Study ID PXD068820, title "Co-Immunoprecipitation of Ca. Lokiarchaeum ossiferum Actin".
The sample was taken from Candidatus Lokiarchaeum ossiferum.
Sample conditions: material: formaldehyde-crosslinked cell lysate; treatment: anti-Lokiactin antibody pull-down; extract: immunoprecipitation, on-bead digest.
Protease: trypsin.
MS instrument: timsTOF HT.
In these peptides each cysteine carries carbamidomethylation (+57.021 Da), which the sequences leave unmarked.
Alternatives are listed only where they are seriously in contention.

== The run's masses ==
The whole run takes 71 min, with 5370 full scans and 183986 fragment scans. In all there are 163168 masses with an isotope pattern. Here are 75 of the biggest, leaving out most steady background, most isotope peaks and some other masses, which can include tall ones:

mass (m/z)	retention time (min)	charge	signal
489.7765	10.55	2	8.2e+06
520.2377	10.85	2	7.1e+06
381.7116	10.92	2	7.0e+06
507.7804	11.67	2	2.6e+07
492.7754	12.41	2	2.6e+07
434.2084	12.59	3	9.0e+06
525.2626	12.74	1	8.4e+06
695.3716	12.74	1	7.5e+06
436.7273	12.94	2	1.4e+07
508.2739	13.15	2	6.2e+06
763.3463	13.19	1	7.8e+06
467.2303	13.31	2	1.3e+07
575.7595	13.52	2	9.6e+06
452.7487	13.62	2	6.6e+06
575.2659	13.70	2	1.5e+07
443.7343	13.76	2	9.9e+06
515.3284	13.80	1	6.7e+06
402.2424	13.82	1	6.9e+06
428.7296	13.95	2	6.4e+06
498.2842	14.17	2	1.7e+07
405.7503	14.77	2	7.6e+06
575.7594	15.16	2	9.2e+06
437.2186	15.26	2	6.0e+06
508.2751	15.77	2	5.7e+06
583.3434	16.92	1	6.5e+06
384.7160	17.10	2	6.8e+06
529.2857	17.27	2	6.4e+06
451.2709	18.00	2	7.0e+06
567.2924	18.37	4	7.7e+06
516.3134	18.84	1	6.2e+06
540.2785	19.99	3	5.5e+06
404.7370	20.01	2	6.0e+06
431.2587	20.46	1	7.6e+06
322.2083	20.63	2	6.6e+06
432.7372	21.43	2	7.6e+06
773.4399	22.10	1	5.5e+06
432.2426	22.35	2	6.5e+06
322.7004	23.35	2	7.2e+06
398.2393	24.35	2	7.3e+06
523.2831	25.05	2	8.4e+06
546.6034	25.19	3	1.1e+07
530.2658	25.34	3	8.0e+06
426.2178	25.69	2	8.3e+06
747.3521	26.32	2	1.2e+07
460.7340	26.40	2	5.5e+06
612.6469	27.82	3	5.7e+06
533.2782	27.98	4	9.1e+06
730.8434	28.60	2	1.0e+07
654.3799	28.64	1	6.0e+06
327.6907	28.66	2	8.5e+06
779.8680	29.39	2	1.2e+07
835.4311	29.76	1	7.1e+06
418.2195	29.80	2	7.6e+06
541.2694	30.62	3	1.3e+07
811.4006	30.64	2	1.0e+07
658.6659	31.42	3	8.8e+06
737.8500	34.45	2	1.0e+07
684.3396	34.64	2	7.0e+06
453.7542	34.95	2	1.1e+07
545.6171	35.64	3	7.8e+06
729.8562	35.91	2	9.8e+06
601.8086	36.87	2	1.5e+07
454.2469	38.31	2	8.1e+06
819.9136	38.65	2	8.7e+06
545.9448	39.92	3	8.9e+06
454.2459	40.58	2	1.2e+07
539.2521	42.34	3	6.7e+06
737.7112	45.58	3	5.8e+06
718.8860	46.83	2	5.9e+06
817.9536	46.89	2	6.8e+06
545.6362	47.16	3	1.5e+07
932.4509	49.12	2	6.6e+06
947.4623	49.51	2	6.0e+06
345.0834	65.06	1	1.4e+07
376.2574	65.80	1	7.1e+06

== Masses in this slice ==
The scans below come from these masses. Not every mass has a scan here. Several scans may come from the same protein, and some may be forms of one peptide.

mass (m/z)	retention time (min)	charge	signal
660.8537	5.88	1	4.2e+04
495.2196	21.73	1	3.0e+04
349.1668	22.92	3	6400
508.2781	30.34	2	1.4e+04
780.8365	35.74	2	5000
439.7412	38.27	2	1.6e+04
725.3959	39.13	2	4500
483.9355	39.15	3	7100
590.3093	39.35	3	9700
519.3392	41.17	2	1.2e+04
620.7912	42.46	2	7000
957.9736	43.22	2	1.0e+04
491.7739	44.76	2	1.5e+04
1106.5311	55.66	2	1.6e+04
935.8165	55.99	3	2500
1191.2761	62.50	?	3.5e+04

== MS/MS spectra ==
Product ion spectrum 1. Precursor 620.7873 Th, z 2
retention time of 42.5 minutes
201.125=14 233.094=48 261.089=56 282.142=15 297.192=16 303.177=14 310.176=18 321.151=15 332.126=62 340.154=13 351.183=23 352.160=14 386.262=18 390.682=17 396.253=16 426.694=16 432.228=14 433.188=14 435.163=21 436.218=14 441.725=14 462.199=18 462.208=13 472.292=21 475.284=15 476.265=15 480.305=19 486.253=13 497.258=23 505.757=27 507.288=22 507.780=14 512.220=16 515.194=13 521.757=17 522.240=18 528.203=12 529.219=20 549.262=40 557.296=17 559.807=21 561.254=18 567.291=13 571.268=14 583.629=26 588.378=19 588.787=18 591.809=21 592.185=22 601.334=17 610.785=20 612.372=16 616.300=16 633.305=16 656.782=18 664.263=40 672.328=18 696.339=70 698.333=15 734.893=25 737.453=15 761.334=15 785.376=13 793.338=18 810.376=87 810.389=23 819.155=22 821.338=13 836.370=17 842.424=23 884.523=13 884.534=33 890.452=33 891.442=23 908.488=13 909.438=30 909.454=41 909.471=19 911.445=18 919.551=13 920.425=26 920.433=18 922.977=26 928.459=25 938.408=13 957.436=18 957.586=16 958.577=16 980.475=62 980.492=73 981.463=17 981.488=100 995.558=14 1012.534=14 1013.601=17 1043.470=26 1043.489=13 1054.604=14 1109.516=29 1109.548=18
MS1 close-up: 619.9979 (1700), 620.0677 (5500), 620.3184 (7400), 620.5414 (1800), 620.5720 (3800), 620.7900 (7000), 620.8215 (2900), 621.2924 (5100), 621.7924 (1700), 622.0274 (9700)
Peptide call: MEAVNFAEMAK
Confidence in the match: 0.99
Protein: DUF3795 domain-containing protein (NEF87_002448, A0ABY6HRM4)
Ion assignments: y2-NH3 = 201.125, a2 = 233.094, b2 = 261.089, b3 = 332.126, y6-NH3++ = 340.154, internal NFAE = 462.199, b5-NH3 = 528.203, y5 = 549.262, y6 = 696.339, y7-NH3 = 793.338, y7 = 810.376, y8-H2O = 891.442, y8 = 909.454, y9 = 980.492, y10 = 1109.516

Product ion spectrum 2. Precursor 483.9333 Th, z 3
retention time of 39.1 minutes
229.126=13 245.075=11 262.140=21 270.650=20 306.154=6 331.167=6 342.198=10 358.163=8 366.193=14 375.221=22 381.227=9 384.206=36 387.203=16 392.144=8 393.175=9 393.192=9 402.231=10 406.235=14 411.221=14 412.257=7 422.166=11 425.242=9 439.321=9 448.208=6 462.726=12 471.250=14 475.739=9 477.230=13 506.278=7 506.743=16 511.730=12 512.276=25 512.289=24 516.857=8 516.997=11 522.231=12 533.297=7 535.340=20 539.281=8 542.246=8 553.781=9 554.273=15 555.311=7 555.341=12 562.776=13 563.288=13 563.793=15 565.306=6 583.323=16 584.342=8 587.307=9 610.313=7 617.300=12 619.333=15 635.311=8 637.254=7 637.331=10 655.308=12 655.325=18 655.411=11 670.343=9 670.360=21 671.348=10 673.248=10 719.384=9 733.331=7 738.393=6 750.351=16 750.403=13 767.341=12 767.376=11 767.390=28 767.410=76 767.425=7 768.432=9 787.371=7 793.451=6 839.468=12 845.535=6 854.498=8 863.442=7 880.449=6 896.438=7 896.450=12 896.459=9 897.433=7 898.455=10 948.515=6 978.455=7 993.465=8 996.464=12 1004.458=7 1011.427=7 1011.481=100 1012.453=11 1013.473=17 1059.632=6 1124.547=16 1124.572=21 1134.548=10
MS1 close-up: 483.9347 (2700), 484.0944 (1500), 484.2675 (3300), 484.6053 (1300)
Peptide call: VLILDEPSAHLDK
Confidence in the match: 0.99
Protein: ABC transporter ATP-binding protein (NEF87_001202, A0ABY6HR97)
Ion assignments: y2 = 262.140, internal LDE = 358.163, y3 = 375.221, y7++ = 384.206, internal PSAH = 393.192, b4 = 439.321, y4 = 512.289, y10-H2O++ = 553.781, y10-NH3++ = 554.273, y10++ = 562.776, y5-H2O = 565.306, y5 = 583.323, y11-H2O++ = 610.313, y11++ = 619.333, y6 = 670.360, y7 = 767.410, y8 = 896.450, y9-H2O = 993.465, y9 = 1011.481, y10 = 1124.547

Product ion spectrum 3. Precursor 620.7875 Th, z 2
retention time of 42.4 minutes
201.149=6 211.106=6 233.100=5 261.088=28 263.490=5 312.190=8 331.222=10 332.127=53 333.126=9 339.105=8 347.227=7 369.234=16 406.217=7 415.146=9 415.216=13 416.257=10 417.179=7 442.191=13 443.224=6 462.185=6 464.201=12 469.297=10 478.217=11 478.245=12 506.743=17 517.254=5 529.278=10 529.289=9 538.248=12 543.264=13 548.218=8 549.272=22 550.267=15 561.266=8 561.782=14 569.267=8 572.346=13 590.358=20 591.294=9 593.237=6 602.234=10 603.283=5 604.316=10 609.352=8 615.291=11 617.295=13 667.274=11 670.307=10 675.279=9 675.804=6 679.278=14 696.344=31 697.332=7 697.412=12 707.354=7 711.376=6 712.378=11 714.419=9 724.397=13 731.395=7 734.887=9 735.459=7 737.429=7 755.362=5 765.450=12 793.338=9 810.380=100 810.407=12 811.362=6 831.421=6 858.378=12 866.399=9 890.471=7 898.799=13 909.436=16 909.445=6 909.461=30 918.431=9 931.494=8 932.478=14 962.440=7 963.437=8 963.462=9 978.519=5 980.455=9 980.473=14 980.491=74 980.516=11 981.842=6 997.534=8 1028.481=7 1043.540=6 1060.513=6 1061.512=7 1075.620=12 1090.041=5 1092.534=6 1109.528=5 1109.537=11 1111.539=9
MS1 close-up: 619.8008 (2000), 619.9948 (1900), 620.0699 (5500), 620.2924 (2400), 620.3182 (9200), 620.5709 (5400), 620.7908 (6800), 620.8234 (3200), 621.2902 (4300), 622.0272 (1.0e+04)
The same precursor as scan 1 and at about the same time. The peaks in common include scan 1's b2, b3, y5, y6, y7, y8, y9 and y10.
Peptide call: MEAVNFAEMAK
Confidence in the match: 0.99
Protein: DUF3795 domain-containing protein (NEF87_002448, A0ABY6HRM4)
Ion assignments: b2 = 261.088, b3 = 332.127, y5 = 549.272, b6-NH3 = 675.279, y6 = 696.344, y7 = 810.380, y8 = 909.445, y9-NH3 = 963.462, y9 = 980.491, y10 = 1109.528

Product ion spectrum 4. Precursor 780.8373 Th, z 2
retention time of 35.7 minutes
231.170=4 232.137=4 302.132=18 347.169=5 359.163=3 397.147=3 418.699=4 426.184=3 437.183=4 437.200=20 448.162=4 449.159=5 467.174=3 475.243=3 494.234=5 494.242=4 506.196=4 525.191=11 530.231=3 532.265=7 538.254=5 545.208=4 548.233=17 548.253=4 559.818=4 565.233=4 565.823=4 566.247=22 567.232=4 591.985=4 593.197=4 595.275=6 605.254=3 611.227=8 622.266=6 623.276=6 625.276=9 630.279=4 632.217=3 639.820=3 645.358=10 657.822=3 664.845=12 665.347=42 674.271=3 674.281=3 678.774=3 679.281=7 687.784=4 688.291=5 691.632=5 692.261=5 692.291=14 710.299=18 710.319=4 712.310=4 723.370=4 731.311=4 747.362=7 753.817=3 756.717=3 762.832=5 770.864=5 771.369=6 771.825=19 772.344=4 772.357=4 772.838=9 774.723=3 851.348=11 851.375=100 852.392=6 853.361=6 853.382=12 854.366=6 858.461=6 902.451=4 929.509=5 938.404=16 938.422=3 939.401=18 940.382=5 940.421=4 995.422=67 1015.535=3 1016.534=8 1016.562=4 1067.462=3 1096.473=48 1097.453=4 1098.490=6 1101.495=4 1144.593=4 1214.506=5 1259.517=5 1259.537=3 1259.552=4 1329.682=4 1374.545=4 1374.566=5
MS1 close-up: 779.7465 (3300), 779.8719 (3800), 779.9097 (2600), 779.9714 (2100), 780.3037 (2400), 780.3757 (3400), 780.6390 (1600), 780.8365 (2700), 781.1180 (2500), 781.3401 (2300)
Peptide call: VSDYTGSPEMFDGR
Confidence in the match: 0.99
Protein: Bifunctional purine biosynthesis protein PurH (NEF87_001437, A0ABY6HNS5)
Ion assignments: y2 = 232.137, b3 = 302.132, y3 = 347.169, y7++ = 426.184, internal SDYT = 467.174, y4 = 494.234, a5 = 538.254, b5-H2O = 548.233, b5 = 566.247, a6 = 595.275, b6-H2O = 605.254, b6 = 623.276, y5 = 625.276, y11++ = 630.279, y12-H2O++ = 678.774, y12-NH3++ = 679.281, y12++ = 687.784, y12++ iso1 = 688.291, b7-H2O = 692.291, b7 = 710.299, y13++ = 731.311, p-H2O++ = 771.825, y7 = 851.375, y8 = 938.404, y8 iso1 = 939.401, y9 = 995.422, y10 = 1096.473, b11 = 1214.506, y11 = 1259.537, y12 = 1374.566
Likely also present: DDPSQSANVLGEAQK, 2+, precursor 779.86. Ions: y6 = 645.358, y9 = 929.509, y10 = 1016.534, y11 = 1144.593

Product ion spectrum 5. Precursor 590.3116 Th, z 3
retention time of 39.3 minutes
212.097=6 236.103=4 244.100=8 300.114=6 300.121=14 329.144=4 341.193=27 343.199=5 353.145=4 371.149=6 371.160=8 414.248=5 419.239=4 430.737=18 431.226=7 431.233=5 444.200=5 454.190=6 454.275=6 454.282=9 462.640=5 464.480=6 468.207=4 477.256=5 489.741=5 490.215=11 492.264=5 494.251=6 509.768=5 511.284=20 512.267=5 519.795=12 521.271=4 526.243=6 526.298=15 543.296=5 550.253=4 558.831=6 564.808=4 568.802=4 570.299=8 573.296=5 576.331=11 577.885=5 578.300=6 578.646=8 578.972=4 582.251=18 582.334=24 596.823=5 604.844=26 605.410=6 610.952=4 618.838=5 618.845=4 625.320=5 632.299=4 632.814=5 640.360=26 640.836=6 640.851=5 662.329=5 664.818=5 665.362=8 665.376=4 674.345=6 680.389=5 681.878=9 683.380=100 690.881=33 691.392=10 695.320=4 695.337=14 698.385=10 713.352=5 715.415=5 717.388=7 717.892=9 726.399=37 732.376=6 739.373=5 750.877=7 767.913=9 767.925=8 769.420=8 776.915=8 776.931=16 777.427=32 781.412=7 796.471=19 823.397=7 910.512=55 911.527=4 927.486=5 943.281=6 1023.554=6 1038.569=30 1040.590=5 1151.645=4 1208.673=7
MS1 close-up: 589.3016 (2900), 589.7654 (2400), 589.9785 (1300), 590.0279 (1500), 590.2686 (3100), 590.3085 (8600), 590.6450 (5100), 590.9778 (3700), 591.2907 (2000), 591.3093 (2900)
Peptide call: DTTATAGLQNLTQLHGK
Confidence in the match: 0.99
Protein: Bifunctional purine biosynthesis protein PurH (NEF87_001437, A0ABY6HNS5)
Ion assignments: b3-H2O = 300.121, y3 = 341.193, internal LTQ = 343.199, b4-H2O = 371.160, y4 = 454.275, b5 = 490.215, y9++ = 519.795, y10++ = 576.331, y5 = 582.334, y11++ = 604.844, y12++ = 640.360, y6-H2O = 665.376, y13-H2O++ = 681.878, y6 = 683.380, y13++ = 690.881, b8-H2O = 713.352, y14-H2O++ = 717.388, y14-NH3++ = 717.892, y14++ = 726.399, y15-H2O++ = 767.925, y15++ = 776.931, y7 = 796.471, y8 = 910.512, y9 = 1038.569, y10 = 1151.645, y11 = 1208.673

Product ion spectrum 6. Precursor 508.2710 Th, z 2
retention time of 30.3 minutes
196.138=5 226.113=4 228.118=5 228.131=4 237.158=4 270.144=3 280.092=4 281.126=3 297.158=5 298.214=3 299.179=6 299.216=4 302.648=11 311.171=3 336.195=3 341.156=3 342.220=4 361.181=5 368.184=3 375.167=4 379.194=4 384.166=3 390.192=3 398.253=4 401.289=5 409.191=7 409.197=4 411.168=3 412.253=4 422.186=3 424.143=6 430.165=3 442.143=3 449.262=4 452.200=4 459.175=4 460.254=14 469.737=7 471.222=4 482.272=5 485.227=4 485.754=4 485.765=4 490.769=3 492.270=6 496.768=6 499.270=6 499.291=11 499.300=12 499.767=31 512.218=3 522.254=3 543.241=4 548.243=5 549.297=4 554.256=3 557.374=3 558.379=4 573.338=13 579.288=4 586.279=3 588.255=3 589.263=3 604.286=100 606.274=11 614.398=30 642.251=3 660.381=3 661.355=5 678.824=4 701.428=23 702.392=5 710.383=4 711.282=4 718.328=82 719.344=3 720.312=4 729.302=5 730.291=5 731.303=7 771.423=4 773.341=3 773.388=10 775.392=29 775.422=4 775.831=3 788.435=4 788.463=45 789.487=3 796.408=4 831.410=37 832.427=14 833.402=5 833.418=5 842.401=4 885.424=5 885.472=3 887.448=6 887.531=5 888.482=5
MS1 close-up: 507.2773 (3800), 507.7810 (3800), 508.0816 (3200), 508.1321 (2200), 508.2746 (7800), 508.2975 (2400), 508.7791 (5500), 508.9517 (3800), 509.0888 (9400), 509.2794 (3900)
Peptide call: AILNPGGSMR
Confidence in the match: 0.40
Lower-ranked matches: other (prob. 0.60)
Protein: Bifunctional purine biosynthesis protein PurH (NEF87_001437, A0ABY6HNS5), if the peptide is right
Ion assignments: b3 = 298.214, y6++ = 302.648, b4 = 412.253, p-H2O++ = 499.270, p-NH3++ = 499.767, b6-NH3 = 549.297, y6-H2O = 586.279, y6 = 604.286, b8 = 710.383, y7 = 718.328, y8 = 831.410
Likely also present: QLDSIVGER, 2+, precursor 508.77. Ions: y3 = 361.181, y4 = 460.254, y5 = 573.338, y7 = 775.392, y8 = 888.482

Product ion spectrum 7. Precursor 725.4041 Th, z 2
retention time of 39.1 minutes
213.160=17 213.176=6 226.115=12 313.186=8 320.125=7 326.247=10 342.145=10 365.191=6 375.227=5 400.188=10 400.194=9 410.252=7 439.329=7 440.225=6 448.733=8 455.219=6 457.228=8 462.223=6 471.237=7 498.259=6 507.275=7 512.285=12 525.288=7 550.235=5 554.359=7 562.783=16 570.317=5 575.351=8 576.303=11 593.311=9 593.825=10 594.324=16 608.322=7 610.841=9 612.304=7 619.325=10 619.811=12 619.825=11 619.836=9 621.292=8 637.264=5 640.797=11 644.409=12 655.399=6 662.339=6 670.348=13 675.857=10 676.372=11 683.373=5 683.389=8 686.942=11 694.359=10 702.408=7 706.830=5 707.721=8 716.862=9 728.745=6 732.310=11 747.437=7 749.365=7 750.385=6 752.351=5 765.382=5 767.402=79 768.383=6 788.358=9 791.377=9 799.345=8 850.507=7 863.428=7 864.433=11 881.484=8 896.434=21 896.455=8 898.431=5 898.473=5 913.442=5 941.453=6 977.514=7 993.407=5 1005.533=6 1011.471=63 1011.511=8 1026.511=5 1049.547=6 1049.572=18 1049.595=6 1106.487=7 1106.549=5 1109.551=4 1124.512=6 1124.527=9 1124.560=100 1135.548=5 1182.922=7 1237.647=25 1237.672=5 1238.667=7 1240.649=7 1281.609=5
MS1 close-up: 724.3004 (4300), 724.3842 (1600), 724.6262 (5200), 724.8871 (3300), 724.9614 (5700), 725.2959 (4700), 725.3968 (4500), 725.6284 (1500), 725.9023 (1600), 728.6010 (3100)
The same neutral mass as scan 2, at another charge and at about the same time. Recurring here: scan 2's y4, y6, y7, y8, y9, y10, y10++ and y11++.
Peptide call: VLILDEPSAHLDK
Confidence in the match: 0.99
Protein: ABC transporter ATP-binding protein (NEF87_001202, A0ABY6HR97)
Ion assignments: b2 = 213.160, b3 = 326.247, y3 = 375.227, b4 = 439.329, y8++ = 448.733, y4 = 512.285, b5 = 554.359, y10++ = 562.783, y11++ = 619.325, y11++ iso1 = 619.825, y6 = 670.348, y12++ = 675.857, b6 = 683.389, y7-NH3 = 750.385, y7 = 767.402, y8 = 896.455, y9 = 1011.471, y10-H2O = 1106.549, y10 = 1124.560, y11 = 1237.647

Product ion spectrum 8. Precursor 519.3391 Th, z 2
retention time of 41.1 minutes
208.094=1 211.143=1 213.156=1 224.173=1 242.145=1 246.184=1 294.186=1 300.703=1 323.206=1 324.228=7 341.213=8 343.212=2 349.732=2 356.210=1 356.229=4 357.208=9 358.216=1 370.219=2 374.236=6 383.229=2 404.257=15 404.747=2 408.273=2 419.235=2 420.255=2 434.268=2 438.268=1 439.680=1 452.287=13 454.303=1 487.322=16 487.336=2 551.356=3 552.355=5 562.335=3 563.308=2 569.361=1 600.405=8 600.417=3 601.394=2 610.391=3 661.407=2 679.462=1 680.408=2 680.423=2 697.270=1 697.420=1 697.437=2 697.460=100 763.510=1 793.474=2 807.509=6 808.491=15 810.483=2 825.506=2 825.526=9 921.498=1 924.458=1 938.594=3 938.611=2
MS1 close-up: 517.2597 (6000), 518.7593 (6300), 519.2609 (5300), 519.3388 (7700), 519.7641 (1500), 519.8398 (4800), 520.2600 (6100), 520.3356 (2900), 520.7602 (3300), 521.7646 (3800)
Peptide call: VLQPIIQVK
Confidence in the match: 0.99
Protein: ABC transporter ATP-binding protein (NEF87_001202, A0ABY6HR97)
Ion assignments: internal PI = 211.143, b2 = 213.156, y2 = 246.184, y5++ = 300.703, b3-H2O = 323.206, internal PII = 324.228, b3 = 341.213, y3-H2O = 356.229, y3-NH3 = 357.208, y3 = 374.236, y7-NH3++ = 404.747, b4-H2O = 420.255, b4 = 438.268, internal LQPI = 452.287, internal IIQV = 454.303, y4 = 487.322, b5 = 551.356, y5 = 600.405, y6-NH3 = 680.423, y6 = 697.460, y7-NH3 = 808.491, y7 = 825.526, y8 = 938.611

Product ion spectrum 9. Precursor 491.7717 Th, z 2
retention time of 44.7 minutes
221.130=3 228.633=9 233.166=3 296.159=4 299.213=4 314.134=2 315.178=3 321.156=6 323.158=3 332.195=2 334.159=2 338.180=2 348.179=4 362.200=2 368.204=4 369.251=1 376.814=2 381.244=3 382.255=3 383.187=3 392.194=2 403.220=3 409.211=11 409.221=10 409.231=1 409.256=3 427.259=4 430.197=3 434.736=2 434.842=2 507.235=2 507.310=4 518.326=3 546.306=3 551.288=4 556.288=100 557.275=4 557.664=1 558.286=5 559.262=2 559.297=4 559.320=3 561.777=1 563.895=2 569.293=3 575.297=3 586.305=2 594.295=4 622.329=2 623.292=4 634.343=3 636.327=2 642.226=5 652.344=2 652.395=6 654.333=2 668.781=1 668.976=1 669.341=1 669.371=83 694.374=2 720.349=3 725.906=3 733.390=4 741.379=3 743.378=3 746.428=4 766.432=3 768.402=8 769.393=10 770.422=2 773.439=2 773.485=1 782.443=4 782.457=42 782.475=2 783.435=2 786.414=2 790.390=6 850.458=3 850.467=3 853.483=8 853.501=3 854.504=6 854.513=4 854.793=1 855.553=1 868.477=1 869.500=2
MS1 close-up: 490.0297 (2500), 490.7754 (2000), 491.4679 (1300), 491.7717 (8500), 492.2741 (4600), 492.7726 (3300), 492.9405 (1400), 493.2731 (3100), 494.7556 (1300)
Peptide call: EALIFAYR
Confidence in the match: 0.99
Protein: Bifunctional purine biosynthesis protein PurH (NEF87_001437, A0ABY6HNS5)
Ion assignments: b3-H2O = 296.159, y2-NH3 = 321.156, internal IFA = 332.195, y2 = 338.180, y3-NH3 = 392.194, y3 = 409.221, b4 = 427.259, y4 = 556.288, y5-NH3 = 652.344, y5 = 669.371, y6 = 782.457, y7 = 853.501

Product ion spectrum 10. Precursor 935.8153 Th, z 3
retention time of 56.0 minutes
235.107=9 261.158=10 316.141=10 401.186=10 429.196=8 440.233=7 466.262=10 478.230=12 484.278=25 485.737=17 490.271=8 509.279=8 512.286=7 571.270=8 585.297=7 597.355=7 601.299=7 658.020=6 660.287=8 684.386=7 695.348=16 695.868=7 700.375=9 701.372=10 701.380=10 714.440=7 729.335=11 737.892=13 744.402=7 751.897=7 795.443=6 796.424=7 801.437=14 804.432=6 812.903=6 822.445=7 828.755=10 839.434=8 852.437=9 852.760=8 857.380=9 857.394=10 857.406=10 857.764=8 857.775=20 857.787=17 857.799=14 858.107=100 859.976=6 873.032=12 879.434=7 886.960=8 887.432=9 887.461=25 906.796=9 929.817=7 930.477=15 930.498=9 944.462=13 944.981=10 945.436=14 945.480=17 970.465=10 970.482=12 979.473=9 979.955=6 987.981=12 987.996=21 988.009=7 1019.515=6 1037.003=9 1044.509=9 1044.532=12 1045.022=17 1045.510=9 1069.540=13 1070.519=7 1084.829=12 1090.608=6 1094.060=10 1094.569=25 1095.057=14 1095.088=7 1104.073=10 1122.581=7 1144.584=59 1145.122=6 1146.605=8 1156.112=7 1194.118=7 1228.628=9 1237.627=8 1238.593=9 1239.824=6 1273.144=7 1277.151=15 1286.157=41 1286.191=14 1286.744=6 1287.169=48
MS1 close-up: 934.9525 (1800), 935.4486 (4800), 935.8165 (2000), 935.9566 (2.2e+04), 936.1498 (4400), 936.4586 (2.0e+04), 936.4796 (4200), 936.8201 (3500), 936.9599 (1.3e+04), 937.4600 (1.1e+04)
Peptide call: SFPSVTVISDPSKYDIVLQEMHANK
Confidence in the match: 0.99
Protein: Bifunctional purine biosynthesis protein PurH (NEF87_001437, A0ABY6HNS5)
Ion assignments: b2 = 235.107, y2 = 261.158, b4-H2O = 401.186, y7++ = 429.196, internal PSVTV = 484.278, y8++ = 485.737, b6-H2O = 601.299, b7-H2O = 700.375, y6 = 729.335, y7 = 857.394, y23+++ = 857.775, y15++ = 886.960, y24+++ = 906.796, p-H2O+++ = 929.817, y16++ = 944.462, y8 = 970.482, y17-NH3++ = 979.473, y17++ = 987.981, y18++ = 1044.532, y9 = 1069.540, y19++ = 1094.060, b20-H2O++ = 1094.569, b20-NH3++ = 1095.057, y20++ = 1144.584, y21++ = 1194.118, b22-H2O++ = 1228.628, b22++ = 1237.627, b23++ = 1273.144, y23-H2O++ = 1277.151, y23++ = 1286.157

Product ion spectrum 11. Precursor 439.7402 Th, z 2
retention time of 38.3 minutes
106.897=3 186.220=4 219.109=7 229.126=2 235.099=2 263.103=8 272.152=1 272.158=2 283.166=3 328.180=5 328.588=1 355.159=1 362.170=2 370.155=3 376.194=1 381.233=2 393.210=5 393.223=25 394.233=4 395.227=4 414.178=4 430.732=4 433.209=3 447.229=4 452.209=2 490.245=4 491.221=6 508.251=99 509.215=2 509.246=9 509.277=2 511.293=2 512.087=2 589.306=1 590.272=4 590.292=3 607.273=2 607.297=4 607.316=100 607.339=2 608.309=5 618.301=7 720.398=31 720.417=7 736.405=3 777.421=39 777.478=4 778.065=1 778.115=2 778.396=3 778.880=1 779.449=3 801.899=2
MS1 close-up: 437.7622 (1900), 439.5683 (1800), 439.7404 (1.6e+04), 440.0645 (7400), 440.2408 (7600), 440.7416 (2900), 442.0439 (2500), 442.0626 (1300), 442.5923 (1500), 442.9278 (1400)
Peptide call: TGLVDFAR
Confidence in the match: 0.99
Protein: Bifunctional purine biosynthesis protein PurH (NEF87_001437, A0ABY6HNS5)
Ion assignments: y2-NH3 = 229.126, internal DF = 263.103, b3 = 272.158, internal VDF = 362.170, y3-NH3 = 376.194, y3 = 393.223, p-H2O++ = 430.732, internal VDFA = 433.209, y4-H2O = 490.245, y4-NH3 = 491.221, y4 = 508.251, y5-H2O = 589.306, y5-NH3 = 590.292, y5 = 607.316, y6 = 720.398, y7 = 777.421

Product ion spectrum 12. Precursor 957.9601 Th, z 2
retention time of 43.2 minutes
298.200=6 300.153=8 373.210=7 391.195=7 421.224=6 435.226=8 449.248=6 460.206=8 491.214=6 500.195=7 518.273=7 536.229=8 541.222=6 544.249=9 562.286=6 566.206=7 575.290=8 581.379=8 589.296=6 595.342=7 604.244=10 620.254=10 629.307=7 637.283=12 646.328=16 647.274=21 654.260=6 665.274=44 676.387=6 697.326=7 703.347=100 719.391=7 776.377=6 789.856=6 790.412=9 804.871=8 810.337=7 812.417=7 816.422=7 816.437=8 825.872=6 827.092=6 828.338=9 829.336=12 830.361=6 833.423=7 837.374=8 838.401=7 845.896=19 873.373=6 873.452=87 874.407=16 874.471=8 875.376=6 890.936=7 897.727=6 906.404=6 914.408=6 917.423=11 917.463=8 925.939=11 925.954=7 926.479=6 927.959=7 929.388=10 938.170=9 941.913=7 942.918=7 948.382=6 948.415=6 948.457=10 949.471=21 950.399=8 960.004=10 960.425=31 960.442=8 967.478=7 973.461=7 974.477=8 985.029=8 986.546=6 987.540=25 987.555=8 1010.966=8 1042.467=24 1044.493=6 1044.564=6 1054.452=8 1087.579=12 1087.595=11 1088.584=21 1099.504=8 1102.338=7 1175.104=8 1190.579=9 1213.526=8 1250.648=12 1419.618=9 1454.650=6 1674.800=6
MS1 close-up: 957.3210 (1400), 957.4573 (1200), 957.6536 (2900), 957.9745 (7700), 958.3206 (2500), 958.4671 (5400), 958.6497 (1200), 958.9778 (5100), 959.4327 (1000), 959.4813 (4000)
Peptide call: EYDTGVYTLGIGAGQQSR
Confidence in the match: 0.99
Protein: Bifunctional purine biosynthesis protein PurH (NEF87_001437, A0ABY6HNS5)
Ion assignments: internal YTLG = 435.226, y4 = 518.273, b5 = 566.206, y5 = 575.290, y6-NH3 = 629.307, a6 = 637.283, y6 = 646.328, b6-H2O = 647.274, b6 = 665.274, y7 = 703.347, b7-H2O = 810.337, y8 = 816.437, b7 = 828.338, y9 = 873.452, b8 = 929.388, y10 = 986.546, y10 iso1 = 987.555, b9 = 1042.467, y11 = 1087.579, b10 = 1099.504, y12 = 1250.648

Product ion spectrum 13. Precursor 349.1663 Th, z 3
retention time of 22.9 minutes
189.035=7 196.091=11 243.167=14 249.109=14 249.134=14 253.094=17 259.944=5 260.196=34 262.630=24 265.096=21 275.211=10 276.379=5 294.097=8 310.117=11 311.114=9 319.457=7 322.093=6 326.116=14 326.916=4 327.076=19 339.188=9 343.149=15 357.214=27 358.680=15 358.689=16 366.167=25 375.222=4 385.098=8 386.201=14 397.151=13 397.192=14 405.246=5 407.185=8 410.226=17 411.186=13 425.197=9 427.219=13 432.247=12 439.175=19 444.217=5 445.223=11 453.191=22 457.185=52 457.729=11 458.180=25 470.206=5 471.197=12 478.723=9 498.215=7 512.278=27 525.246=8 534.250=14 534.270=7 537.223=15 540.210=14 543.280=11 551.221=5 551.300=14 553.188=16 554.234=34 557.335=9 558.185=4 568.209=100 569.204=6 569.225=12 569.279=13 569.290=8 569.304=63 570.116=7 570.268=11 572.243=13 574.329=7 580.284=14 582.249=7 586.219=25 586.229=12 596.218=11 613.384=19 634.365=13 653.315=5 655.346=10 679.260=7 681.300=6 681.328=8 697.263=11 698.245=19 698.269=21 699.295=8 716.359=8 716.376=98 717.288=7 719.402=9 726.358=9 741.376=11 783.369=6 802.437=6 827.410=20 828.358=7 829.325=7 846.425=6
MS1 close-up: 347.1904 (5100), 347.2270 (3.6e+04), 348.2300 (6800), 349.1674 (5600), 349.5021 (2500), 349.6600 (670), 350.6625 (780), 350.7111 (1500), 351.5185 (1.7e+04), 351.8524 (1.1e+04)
Peptide call: AEEFGHDLK
Confidence in the match: 0.95
Protein: Bifunctional purine biosynthesis protein PurH (NEF87_001437, A0ABY6HNS5)
Ion assignments: y2-NH3 = 243.167, y2 = 260.196, y3-H2O = 357.214, y6++ = 358.689, y3 = 375.222, internal FGHD = 457.185, internal EFGH = 471.197, y8-H2O++ = 478.723, y4 = 512.278, y5-H2O = 551.300, y5 = 569.304, y6 = 716.376, y7-H2O = 827.410

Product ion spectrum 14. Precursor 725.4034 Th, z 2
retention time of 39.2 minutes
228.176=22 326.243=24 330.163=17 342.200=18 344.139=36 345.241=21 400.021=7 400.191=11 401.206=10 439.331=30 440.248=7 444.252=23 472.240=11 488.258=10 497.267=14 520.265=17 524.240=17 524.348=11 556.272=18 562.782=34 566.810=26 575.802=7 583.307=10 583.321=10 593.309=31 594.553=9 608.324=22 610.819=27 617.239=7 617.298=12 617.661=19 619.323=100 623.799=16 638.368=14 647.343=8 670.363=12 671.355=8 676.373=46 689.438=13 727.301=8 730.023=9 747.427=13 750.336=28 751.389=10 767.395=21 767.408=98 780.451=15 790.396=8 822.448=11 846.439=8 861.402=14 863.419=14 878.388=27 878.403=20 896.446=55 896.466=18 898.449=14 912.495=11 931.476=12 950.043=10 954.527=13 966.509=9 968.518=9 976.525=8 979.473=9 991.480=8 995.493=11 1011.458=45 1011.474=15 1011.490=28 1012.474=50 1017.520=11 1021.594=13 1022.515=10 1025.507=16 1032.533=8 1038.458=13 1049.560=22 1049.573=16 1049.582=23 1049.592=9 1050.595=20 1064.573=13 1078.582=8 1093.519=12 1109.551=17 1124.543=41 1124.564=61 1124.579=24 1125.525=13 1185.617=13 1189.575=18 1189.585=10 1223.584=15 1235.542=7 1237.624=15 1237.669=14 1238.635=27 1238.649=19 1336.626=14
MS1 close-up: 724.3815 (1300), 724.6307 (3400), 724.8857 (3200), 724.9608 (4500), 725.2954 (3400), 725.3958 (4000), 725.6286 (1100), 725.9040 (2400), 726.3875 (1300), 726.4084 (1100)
The same precursor as scan 7 and at about the same time. Recurring here: that scan's y6, y7, y8, y9, y10, y10++, y11 and y11++.
Peptide call: VLILDEPSAHLDK
Confidence in the match: 0.99
Protein: ABC transporter ATP-binding protein (NEF87_001202, A0ABY6HR97)
Ion assignments: b3 = 326.243, internal ILD = 342.200, b4 = 439.331, y10++ = 562.782, y5 = 583.321, y11-NH3++ = 610.819, y11++ = 619.323, y6 = 670.363, y7 = 767.408, b7 = 780.451, y8 = 896.446, y9 = 1011.474, y10 = 1124.564, y11 = 1237.624

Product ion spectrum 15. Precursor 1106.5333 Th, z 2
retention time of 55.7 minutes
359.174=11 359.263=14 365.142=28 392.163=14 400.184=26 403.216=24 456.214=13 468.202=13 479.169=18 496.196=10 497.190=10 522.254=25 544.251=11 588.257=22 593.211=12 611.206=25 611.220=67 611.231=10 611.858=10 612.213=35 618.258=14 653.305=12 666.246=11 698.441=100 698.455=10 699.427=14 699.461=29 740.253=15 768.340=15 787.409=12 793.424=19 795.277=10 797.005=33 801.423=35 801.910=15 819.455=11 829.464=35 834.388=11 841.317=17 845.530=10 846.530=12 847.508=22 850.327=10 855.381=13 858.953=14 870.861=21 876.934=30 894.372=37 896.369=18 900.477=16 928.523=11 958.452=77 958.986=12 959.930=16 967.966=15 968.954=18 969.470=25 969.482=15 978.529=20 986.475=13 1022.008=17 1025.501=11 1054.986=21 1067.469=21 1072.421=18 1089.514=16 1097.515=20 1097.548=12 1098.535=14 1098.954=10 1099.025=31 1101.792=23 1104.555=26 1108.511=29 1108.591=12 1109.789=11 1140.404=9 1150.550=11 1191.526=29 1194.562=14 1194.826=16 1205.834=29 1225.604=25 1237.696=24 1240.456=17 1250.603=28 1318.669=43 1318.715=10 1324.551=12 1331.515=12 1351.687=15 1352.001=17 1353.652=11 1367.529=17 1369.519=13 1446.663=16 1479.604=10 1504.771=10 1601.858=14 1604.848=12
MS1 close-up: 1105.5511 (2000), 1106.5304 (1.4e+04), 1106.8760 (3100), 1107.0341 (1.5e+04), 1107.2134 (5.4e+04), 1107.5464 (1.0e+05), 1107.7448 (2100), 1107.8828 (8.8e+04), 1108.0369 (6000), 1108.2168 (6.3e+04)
Peptide call: YNSMDPSVDETQFPELLVK
Confidence in the match: 0.99
Protein: Bifunctional purine biosynthesis protein PurH (NEF87_001437, A0ABY6HNS5)
Ion assignments: y3 = 359.263, b3 = 365.142, b5-H2O = 593.211, b5 = 611.206, y6 = 698.441, y14++ = 801.423, y7 = 845.530, y15++ = 858.953, b8 = 894.372, y17-H2O++ = 958.986, y17++ = 967.966, p-H2O++ = 1097.515, y11 = 1318.669, b12 = 1367.529, y13 = 1504.771, y14 = 1601.858

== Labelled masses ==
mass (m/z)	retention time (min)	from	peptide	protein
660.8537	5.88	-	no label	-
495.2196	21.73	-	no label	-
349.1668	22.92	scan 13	AEEFGHDLK	Bifunctional purine biosynthesis protein PurH (A0ABY6HNS5)
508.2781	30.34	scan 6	AILNPGGSMR (only a guess)	Bifunctional purine biosynthesis protein PurH (A0ABY6HNS5), if the peptide is right
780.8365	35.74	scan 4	VSDYTGSPEMFDGR	Bifunctional purine biosynthesis protein PurH (A0ABY6HNS5)
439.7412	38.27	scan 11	TGLVDFAR	Bifunctional purine biosynthesis protein PurH (A0ABY6HNS5)
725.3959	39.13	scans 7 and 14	VLILDEPSAHLDK	ABC transporter ATP-binding protein (A0ABY6HR97)
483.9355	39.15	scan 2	VLILDEPSAHLDK	ABC transporter ATP-binding protein (A0ABY6HR97)
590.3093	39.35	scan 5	DTTATAGLQNLTQLHGK	Bifunctional purine biosynthesis protein PurH (A0ABY6HNS5)
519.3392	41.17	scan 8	VLQPIIQVK	ABC transporter ATP-binding protein (A0ABY6HR97)
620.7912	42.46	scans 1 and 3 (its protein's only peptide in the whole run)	MEAVNFAEMAK	DUF3795 domain-containing protein (A0ABY6HRM4) (rests on one peptide)
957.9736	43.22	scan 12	EYDTGVYTLGIGAGQQSR	Bifunctional purine biosynthesis protein PurH (A0ABY6HNS5)
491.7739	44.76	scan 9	EALIFAYR	Bifunctional purine biosynthesis protein PurH (A0ABY6HNS5)
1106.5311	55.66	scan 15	YNSMDPSVDETQFPELLVK	Bifunctional purine biosynthesis protein PurH (A0ABY6HNS5)
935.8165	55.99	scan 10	SFPSVTVISDPSKYDIVLQEMHANK	Bifunctional purine biosynthesis protein PurH (A0ABY6HNS5)
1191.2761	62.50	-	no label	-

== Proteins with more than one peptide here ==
- Scans 2, 7, 8 and 14: 2 peptides of ABC transporter ATP-binding protein (NEF87_001202, A0ABY6HR97). These scans cover residues 8-16 and 168-180 of its 245 residues.
- Scans 4, 5, 9, 10, 11, 12, 13 and 15: 8 peptides of Bifunctional purine biosynthesis protein PurH (NEF87_001437, A0ABY6HNS5). These scans cover residues 15-22, 52-65, 140-164, 202-220, 243-259, 427-434, 449-466 and 477-485 of its 545 residues. Scan 6 may belong here too.